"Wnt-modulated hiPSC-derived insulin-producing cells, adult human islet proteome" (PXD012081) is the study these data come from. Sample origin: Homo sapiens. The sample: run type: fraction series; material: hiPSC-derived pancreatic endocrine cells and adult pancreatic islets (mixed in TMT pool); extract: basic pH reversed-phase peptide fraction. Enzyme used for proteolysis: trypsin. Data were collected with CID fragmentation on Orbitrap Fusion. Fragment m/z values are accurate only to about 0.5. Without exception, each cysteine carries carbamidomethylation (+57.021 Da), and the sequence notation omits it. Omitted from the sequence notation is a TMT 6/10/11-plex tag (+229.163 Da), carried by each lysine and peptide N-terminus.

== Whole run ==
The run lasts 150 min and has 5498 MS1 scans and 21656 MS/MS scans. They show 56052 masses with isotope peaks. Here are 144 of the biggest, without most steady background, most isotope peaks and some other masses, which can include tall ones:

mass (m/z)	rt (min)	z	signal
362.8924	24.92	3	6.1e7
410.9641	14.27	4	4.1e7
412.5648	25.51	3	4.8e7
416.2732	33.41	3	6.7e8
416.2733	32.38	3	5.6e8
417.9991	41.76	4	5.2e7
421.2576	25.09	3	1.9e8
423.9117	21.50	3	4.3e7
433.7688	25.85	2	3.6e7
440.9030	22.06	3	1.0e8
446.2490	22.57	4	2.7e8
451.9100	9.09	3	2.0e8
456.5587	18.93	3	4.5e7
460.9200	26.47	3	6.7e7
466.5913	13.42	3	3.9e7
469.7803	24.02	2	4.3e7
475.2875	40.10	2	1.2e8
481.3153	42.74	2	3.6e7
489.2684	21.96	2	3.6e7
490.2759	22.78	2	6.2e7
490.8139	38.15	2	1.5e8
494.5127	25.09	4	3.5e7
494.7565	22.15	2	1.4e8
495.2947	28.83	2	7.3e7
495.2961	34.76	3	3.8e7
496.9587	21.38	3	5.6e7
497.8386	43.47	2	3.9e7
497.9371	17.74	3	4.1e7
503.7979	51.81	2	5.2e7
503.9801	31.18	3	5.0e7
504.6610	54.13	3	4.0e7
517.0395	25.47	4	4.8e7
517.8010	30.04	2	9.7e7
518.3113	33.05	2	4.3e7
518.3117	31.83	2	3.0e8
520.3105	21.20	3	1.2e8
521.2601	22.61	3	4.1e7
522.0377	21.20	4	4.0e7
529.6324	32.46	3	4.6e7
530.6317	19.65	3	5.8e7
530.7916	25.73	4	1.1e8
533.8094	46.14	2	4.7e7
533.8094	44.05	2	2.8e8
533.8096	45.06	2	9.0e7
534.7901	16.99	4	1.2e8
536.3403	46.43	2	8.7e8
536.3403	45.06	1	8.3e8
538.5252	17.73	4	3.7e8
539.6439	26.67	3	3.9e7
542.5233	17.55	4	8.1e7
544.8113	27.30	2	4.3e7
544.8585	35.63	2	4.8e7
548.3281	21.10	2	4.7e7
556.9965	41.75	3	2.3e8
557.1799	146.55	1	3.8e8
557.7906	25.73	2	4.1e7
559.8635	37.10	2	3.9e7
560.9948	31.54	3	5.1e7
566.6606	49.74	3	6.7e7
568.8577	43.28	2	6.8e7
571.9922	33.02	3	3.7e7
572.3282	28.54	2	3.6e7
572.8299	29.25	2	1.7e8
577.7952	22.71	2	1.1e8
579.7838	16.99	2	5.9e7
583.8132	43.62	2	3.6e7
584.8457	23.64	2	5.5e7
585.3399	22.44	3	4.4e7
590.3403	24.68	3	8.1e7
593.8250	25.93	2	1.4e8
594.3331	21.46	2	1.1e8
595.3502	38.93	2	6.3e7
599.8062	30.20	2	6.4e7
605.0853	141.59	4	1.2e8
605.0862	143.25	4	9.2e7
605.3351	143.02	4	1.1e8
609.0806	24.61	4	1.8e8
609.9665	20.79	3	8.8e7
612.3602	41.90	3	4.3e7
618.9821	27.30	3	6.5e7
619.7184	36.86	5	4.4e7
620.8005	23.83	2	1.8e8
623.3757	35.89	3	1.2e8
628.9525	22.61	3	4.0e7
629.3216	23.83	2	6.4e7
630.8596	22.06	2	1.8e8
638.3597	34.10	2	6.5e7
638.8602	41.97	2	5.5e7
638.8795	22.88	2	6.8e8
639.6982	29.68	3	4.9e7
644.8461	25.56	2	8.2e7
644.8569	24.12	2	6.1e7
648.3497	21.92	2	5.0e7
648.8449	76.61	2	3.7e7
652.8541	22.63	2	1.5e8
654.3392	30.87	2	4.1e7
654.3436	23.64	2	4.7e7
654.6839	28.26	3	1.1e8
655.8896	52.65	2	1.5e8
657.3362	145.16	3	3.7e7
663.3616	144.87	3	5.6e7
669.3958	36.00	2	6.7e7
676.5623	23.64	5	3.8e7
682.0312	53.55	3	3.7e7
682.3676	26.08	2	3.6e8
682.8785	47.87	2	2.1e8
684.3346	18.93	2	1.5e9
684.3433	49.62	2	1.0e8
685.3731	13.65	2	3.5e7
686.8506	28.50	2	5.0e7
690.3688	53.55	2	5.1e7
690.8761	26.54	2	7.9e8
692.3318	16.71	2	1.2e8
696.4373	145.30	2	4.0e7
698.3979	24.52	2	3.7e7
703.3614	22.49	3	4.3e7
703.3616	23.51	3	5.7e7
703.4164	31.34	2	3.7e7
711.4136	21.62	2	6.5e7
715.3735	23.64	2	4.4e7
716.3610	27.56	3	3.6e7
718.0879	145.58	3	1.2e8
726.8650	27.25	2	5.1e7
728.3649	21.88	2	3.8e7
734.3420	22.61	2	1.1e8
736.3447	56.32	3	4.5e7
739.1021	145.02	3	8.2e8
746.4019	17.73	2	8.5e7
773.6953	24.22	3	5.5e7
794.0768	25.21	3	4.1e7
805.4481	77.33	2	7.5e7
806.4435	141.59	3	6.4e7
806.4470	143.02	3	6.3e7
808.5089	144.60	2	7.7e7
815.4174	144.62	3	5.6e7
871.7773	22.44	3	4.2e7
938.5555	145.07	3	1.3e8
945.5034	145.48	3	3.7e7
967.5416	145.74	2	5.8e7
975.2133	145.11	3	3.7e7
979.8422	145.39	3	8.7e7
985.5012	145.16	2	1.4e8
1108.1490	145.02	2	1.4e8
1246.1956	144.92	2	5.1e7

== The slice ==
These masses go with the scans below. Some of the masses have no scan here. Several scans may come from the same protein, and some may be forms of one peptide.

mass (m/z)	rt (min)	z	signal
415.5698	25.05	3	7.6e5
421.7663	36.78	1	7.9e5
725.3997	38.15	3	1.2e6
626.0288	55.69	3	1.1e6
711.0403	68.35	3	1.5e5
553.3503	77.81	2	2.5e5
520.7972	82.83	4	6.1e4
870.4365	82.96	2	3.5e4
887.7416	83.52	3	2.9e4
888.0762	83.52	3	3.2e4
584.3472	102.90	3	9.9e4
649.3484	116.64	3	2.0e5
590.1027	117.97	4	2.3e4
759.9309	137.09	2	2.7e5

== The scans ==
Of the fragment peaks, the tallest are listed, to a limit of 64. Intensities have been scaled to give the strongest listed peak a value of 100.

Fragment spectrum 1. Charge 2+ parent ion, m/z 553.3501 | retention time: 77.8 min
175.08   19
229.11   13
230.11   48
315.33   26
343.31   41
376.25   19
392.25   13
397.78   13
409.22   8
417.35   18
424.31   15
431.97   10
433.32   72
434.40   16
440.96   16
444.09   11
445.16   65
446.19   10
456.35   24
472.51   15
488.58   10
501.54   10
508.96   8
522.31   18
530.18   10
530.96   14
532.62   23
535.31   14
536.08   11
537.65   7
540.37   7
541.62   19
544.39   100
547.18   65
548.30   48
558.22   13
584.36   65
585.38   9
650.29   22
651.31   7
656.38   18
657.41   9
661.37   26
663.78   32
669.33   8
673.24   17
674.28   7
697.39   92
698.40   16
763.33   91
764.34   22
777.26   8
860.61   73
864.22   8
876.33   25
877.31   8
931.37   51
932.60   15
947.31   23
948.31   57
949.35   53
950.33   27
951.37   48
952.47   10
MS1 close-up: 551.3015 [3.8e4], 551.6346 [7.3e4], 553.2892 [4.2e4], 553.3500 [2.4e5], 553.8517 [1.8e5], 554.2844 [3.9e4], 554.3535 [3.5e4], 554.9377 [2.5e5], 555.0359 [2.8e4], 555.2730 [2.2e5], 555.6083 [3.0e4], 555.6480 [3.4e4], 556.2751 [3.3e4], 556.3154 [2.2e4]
Peak assignments:
y1 +R 175.08
y3 +YA 409.22
y4 +L 522.31
y5 +Q 650.29
y6 +I 763.33
b1 +L 343.31
b2 +I 456.35
b3 +Q 584.36
b4 +L 697.39
b5 +Y 860.61
b6 +A 931.37
y2-NH3 229.11
a1 315.33
p-H2O 2+ 544.39
b3 iso1 585.38
y5 iso1 651.31
b4 iso1 698.40
y6 iso1 764.34
Proposed peptides:
1. LIQLYAR (strong, 90%)
2. ILQLYAR (very weak, 10%)
Mass alone cannot separate the I and L versions.
Protein: Exportin-7 (XPO7, Q9UIA9) (or a close relative)

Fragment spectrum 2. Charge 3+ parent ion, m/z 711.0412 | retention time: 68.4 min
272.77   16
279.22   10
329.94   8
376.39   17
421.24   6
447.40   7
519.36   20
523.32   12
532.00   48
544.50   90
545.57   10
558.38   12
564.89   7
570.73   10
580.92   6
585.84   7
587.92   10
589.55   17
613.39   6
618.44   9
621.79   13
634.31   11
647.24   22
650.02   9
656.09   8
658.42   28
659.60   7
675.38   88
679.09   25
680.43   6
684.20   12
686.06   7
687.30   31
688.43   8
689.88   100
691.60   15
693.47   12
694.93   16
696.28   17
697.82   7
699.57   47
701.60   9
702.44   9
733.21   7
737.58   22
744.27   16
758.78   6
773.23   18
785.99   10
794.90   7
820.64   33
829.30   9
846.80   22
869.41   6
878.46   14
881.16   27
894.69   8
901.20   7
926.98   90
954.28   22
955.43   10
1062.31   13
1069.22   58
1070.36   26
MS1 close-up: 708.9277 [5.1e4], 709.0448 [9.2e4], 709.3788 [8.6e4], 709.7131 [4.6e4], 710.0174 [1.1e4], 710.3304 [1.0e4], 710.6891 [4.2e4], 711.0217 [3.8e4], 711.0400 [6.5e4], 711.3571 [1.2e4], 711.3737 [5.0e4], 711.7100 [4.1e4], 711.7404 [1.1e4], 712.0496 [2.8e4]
Peak assignments:
y1 +K 376.39
y2 +A 447.40
y3 +P 544.50
y3 2+ 272.77
y4 +N 658.42
y4 2+ 329.94
y8 2+ 532.00
y9 2+ +D 589.55
b4 558.38
b5 +E 687.30
b6 +G 744.27
b8 +PL 954.28
b12 2+ 656.09
b13 2+ +Y 737.58
b11-H2O 2+ 618.44
b16-H2O 2+ 869.41
y6 or b16 2+ 878.46
y3 iso1 545.57
y4 iso1 659.60
b5 iso1 688.43
b8 iso1 955.43
Proposed peptides:
1. EGAAEGPLDPSGYNPAK (very strong, 99%)
Protein: DNA ligase 1 (LIG1, P18858)

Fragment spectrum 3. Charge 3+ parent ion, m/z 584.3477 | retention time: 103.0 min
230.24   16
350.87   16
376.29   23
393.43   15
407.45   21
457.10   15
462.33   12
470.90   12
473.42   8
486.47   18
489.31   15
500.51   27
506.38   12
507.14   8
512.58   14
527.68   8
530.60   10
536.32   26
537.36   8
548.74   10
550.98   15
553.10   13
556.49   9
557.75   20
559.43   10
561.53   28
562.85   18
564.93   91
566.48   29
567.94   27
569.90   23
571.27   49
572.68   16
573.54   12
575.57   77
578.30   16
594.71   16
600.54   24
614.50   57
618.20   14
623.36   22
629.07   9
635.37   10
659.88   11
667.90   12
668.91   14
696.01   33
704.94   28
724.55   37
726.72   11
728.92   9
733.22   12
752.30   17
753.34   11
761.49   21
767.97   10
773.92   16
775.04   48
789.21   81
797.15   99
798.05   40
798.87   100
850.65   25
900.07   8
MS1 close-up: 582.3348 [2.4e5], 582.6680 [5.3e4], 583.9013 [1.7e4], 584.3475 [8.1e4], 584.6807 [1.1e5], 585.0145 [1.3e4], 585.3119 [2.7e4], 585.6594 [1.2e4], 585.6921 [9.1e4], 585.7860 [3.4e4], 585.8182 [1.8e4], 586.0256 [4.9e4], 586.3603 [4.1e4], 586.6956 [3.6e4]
Peak assignments:
y5 623.36
y6 +E 752.30
y9 2+ +KLW 704.94
b2 2+ +IK 350.87
b3 2+ +L 407.45
b4 2+ +W 500.51
b5 2+ +E 564.93
b6 2+ +V 614.50
b7 2+ +Y 696.01
b8 2+ +G 724.55
b9 2+ +E 789.21
Proposed peptides:
1. IKLWEVYGER (very strong, 99%)
Protein: Pre-mRNA-processing factor 17 (CDC40, O60508)

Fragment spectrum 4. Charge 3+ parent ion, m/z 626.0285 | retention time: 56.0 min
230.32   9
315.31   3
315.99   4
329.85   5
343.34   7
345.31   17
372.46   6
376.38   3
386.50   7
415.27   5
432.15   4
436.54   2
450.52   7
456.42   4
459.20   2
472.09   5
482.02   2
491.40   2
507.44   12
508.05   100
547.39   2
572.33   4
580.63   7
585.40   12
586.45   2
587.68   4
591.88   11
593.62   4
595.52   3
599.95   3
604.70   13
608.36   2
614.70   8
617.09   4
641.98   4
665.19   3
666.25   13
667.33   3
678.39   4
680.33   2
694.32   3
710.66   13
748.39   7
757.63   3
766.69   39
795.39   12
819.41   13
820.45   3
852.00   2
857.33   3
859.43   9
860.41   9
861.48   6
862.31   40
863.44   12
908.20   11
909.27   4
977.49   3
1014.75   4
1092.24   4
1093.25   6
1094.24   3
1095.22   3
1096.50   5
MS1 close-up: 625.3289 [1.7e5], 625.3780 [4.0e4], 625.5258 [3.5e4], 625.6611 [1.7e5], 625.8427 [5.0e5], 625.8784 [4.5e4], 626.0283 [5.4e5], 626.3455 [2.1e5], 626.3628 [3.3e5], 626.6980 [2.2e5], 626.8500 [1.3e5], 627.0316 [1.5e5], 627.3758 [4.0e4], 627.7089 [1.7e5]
Peak assignments:
y3 +GIR 345.31
y6 +FSD 694.32
y8 +PA 862.31
y9 +D 977.49
b5 1014.75
b5 2+ 508.05
b7 2+ +PA 591.88
b10 2+ +FSD 766.69
b11 2+ +G 795.39
y8 iso1 863.44
Proposed peptides:
1. KAIQDPAFSDGIR (very strong, 99%)
Protein: E3 ubiquitin-protein ligase HUWE1 (HUWE1, Q7Z6Z7)

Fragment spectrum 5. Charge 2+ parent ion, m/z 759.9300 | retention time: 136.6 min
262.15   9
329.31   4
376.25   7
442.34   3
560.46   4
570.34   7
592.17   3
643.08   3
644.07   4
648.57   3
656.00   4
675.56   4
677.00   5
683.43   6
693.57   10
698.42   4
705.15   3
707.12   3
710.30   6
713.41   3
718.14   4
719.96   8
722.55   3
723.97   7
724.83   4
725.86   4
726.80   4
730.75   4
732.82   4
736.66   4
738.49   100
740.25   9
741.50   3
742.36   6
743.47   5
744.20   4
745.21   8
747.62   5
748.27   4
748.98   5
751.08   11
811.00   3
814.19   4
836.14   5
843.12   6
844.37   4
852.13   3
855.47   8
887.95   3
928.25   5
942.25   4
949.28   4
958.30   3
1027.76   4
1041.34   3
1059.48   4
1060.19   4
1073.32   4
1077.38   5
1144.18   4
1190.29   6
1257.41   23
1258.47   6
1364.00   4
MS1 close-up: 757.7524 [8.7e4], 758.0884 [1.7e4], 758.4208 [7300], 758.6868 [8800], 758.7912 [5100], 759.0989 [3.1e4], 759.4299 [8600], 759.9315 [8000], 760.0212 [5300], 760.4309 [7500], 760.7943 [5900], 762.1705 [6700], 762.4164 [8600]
Peak assignments:
y2 +SR 262.15
y6 705.15
y7 +M 836.14
y8 +L 949.28
y9 +Q 1077.38
y10 +L 1190.29
b3 +VLQ 570.34
b4 +L 683.43
b5 +M 814.19
b6 +N 928.25
b7 +L 1041.34
b9 +TD 1257.41
y9-H2O 1059.48
p-H2O 2+ 751.08
b9 iso1 1258.47
Proposed peptides:
1. VLQLMNLTDSR (very strong, 99%)
Protein: Exportin-7 (XPO7, Q9UIA9)

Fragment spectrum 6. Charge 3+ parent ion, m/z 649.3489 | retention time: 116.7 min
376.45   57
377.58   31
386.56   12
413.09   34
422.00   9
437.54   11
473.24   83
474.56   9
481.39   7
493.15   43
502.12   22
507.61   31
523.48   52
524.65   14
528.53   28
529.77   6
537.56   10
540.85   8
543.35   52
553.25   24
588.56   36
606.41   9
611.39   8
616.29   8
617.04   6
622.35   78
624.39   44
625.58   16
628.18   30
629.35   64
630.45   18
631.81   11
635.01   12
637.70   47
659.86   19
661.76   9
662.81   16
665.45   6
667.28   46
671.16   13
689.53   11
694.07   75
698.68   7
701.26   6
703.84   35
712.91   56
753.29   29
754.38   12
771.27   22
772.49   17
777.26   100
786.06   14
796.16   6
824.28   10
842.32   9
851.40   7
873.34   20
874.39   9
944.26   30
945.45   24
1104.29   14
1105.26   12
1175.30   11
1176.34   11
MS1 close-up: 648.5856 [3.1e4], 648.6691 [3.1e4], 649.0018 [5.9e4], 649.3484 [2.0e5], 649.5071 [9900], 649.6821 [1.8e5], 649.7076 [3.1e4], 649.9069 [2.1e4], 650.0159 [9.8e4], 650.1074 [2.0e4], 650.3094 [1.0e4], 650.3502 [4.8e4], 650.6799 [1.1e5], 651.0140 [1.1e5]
Peak assignments:
y1 +K 376.45
y2 +F 523.48
y3 +T 624.39
y4 +M(+15.99) 771.27
y5 +A 842.32
y5 2+ 422.00
y6 2+ +C 502.12
y7 2+ +A 537.56
b4 629.35
b6 +PF 873.34
b6 2+ 437.54
b7 2+ +A 473.24
b8 2+ +C 553.25
b9 2+ +A 588.56
b10 2+ +M(+15.99) 661.76
y3-H2O 606.41
b12 2+ or y12-H2O 2+ 786.06
y2 iso1 524.65
y3 iso1 625.58
b4 iso1 630.45
b6 iso1 874.39
Proposed peptides:
1. QGLTPFACAM(+15.99)TFK (very strong, 99%)
Protein: Rabankyrin-5 (ANKFY1, Q9P2R3)

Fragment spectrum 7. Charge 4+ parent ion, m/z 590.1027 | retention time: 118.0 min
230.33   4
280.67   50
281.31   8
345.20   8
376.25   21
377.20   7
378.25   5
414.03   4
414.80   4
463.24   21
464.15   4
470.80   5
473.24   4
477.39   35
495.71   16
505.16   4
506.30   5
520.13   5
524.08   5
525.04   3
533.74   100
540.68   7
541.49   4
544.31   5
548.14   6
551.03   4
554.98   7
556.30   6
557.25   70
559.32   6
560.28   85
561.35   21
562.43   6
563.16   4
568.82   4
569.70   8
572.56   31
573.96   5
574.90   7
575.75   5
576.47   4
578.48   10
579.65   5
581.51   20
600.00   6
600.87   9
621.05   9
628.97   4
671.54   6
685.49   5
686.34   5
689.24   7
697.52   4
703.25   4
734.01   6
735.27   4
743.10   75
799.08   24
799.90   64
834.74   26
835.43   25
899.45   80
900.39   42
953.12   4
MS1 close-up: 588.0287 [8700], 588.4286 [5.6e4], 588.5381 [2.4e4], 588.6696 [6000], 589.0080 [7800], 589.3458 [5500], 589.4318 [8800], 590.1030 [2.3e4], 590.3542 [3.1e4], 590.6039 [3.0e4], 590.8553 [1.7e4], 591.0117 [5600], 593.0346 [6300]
Peak assignments:
y1 +K 376.25
y2 +S 463.24
y3 +P 560.28
y3 2+ 280.67
y4 +E 689.24
b7 2+ 621.05
b8 2+ +E 685.49
b9 2+ +D 743.10
b10 2+ +L 799.90
b11 2+ +A 834.74
b12 2+ +E 899.45
y1 iso1 377.20
y2 iso1 464.15
y3 iso1 561.35
Proposed peptides:
1. KLQLGIEEDLAEPSK (very strong, 99%)
Protein: Ubiquitin carboxyl-terminal hydrolase 48 (USP48, Q86UV5)

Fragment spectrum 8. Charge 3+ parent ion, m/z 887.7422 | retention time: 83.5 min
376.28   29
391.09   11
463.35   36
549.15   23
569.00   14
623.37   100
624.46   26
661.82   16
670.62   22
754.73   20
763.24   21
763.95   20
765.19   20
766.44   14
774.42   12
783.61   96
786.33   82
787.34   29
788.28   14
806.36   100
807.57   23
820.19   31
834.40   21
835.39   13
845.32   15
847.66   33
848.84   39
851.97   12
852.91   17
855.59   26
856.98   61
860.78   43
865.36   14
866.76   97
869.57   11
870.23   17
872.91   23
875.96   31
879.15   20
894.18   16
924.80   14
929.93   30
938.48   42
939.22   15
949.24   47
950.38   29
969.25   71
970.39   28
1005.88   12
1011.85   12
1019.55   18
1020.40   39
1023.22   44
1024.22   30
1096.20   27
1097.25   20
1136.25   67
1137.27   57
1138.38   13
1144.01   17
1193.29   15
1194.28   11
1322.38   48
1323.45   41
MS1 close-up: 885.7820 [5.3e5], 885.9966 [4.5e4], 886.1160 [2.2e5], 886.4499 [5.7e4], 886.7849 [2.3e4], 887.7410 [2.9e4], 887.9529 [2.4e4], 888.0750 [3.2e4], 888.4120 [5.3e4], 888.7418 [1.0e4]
Peak assignments:
y1 +K 376.28
y2 +S 463.35
y3 +C 623.37
y4 +Y 786.33
y5 +Y 949.24
y6 +M(+15.99) 1096.20
y10 2+ 763.24
y11 2+ +L 820.19
b3 +AFT 549.15
b5 +SE 765.19
b6 +E 894.18
b7 +E 1023.22
b8 +L 1136.25
b9 +G 1193.29
b10 +E 1322.38
b10 2+ 661.82
b12 2+ +NE 783.61
b13 2+ +M(+15.99) 856.98
b14 2+ +Y 938.48
b15 2+ +Y 1020.40
b12-H2O 2+ 774.42
y3 iso1 624.46
y4 iso1 787.34
y5 iso1 950.38
b7 iso1 1024.22
y6 iso1 1097.25
b8 iso1 1137.27
b9 iso1 1194.28
b10 iso1 1323.45
Proposed peptides:
1. AFTSEEELGENEM(+15.99)YYCSK (very strong, 99%)
Protein: Ubiquitin carboxyl-terminal hydrolase 32 (USP32, Q8NFA0)

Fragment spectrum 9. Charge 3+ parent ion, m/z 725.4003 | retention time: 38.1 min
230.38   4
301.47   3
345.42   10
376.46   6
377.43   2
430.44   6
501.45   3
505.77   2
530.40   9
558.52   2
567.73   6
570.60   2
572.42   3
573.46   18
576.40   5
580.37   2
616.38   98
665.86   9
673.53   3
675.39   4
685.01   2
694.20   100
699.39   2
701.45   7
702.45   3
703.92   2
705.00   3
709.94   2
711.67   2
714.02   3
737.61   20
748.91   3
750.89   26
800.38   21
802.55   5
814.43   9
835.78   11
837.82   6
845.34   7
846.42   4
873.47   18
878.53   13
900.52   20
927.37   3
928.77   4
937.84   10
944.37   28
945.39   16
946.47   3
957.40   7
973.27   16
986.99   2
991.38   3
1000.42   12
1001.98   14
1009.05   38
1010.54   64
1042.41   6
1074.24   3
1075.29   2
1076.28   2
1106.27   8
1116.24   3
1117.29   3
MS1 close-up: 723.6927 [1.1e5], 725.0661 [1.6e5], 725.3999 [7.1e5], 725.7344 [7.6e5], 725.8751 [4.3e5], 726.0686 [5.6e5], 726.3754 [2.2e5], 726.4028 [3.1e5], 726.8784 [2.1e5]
Peak assignments:
y6 675.39
y8 +GL 845.34
y9 +V 944.37
y10 2+ +D 530.40
y12 2+ +KG 737.61
y15 2+ +AAE 873.47
y16 2+ +E 937.84
b4 572.42
b5 +E 701.45
b9 2+ 665.86
b10 2+ +G 694.20
b11 2+ +L 750.89
b12 2+ +V 800.38
b13 2+ +A 835.78
b16 2+ +ENS 1000.42
b5 iso1 702.45
y8 iso1 846.42
y9 iso1 945.39
Proposed peptides:
1. AEAAEKGDVGLVAENSR (very strong, 99%)
Protein: DNA ligase 1 (LIG1, P18858)

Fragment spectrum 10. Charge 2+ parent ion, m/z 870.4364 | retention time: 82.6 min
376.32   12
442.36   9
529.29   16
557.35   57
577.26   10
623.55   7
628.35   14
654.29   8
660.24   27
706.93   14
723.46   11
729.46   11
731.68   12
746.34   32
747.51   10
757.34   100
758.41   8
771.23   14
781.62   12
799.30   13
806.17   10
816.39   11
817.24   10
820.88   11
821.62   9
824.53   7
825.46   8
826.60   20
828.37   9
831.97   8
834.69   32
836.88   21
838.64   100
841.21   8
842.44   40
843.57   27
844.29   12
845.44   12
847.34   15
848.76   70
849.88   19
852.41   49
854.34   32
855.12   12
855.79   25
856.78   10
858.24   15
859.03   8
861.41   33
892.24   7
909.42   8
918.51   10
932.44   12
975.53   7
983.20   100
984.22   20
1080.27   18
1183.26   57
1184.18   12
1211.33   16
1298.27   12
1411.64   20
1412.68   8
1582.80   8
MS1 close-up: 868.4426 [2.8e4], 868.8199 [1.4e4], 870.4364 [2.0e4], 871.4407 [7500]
Peak assignments:
y5 660.24
y8 +PPE 983.20
y10 +AE 1183.26
y11 +D 1298.27
y12 +L 1411.64
b2 +VL 442.36
b3 +D 557.35
b4 +A 628.35
b5 +E 757.34
b6 +P 854.34
b9 +PEM 1211.33
y6-H2O 771.23
a5 729.46
a3 or y4 529.29
p-H2O 2+ 861.41
b5 iso1 758.41
y8 iso1 984.22
y10 iso1 1184.18
y12 iso1 1412.68
Proposed peptides:
1. VLDAEPPEMPPCR (very strong, 99%)
Protein: Neuron navigator 1 (NAV1, Q8NEY1)

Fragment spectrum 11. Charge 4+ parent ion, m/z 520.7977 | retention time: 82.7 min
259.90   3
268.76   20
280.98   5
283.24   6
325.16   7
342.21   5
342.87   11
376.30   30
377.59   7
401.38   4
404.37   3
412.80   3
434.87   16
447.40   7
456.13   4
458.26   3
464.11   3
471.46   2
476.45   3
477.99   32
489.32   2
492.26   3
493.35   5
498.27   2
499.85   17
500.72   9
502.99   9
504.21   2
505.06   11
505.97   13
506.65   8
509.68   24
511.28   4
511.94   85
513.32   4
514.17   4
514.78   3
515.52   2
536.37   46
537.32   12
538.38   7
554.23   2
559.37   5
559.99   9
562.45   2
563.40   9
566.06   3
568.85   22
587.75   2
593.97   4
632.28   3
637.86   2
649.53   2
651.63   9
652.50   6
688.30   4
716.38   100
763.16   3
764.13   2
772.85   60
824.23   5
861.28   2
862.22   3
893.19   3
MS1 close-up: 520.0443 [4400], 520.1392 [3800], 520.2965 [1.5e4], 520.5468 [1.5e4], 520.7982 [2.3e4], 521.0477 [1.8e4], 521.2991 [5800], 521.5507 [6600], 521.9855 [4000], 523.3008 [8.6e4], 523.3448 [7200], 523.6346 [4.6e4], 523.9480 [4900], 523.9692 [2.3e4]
Peak assignments: no assignments
Proposed peptides: not identified

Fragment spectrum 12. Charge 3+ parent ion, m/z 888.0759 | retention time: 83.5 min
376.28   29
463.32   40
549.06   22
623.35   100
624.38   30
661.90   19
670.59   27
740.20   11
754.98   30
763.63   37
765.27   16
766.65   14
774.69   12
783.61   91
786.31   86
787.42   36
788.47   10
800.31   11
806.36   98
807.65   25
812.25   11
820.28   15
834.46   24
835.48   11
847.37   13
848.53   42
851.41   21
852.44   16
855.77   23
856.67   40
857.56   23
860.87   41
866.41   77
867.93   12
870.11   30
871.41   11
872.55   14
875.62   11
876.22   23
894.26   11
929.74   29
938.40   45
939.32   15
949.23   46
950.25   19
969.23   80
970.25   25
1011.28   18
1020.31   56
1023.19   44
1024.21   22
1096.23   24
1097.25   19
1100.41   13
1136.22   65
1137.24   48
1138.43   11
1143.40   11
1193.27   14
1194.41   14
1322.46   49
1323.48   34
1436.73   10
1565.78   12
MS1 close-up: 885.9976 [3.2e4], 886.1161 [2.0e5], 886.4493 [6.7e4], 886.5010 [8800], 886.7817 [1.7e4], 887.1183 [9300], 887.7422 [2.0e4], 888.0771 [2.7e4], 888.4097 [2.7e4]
Peak assignments:
y1 +K 376.28
y2 +S 463.32
y3 +C 623.35
y4 +Y 786.31
y5 +Y 949.23
y6 +M(+15.99) 1096.23
y10 2+ 763.63
y11 2+ +L 820.28
b3 +AFT 549.06
b5 +SE 765.27
b6 +E 894.26
b7 +E 1023.19
b8 +L 1136.22
b10 +GE 1322.46
b10 2+ 661.90
b11 +N 1436.73
b12 +E 1565.78
b12 2+ 783.61
b13 2+ +M(+15.99) 856.67
b14 2+ +Y 938.40
b15 2+ +Y 1020.31
b16 2+ +C 1100.41
b17 2+ +S 1143.40
b6-H2O 876.22
y3 iso1 624.38
y4 iso1 787.42
y5 iso1 950.25
b7 iso1 1024.21
y6 iso1 1097.25
b8 iso1 1137.24
b10 iso1 1323.48
Proposed peptides:
1. AFTSEEELGENEM(+15.99)YYCSK with an M+1 precursor (very strong, 99%)
Protein: Ubiquitin carboxyl-terminal hydrolase 32 (USP32, Q8NFA0)

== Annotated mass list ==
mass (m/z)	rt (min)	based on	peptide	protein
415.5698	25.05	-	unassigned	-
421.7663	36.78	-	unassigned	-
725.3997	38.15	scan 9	AEAAEKGDVGLVAENSR	LIG1
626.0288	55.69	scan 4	KAIQDPAFSDGIR	HUWE1
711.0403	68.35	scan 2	EGAAEGPLDPSGYNPAK	LIG1
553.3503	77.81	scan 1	LIQLYAR	XPO7 (or a close relative)
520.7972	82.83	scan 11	unassigned	-
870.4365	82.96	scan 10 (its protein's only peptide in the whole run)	VLDAEPPEMPPCR	NAV1 (rests on one peptide)
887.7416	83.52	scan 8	AFTSEEELGENEM(+15.99)YYCSK	USP32
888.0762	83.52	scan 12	AFTSEEELGENEM(+15.99)YYCSK with an M+1 precursor	USP32
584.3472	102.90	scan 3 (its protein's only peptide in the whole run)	IKLWEVYGER	CDC40 (rests on one peptide)
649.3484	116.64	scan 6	QGLTPFACAM(+15.99)TFK	ANKFY1
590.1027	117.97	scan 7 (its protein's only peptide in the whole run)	KLQLGIEEDLAEPSK	USP48 (rests on one peptide)
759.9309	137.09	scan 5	VLQLMNLTDSR	XPO7

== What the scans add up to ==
- Scans 1 and 5: 2 peptides of Exportin-7 (XPO7, Q9UIA9). These scans cover residues 108-114 and 527-537 of its 1087 residues. 1 of the peptides could also come from a close relative.
- Scans 2 and 9: 2 peptides of DNA ligase 1 (LIG1, P18858). These scans cover residues 254-270 and 371-387 of its 919 residues.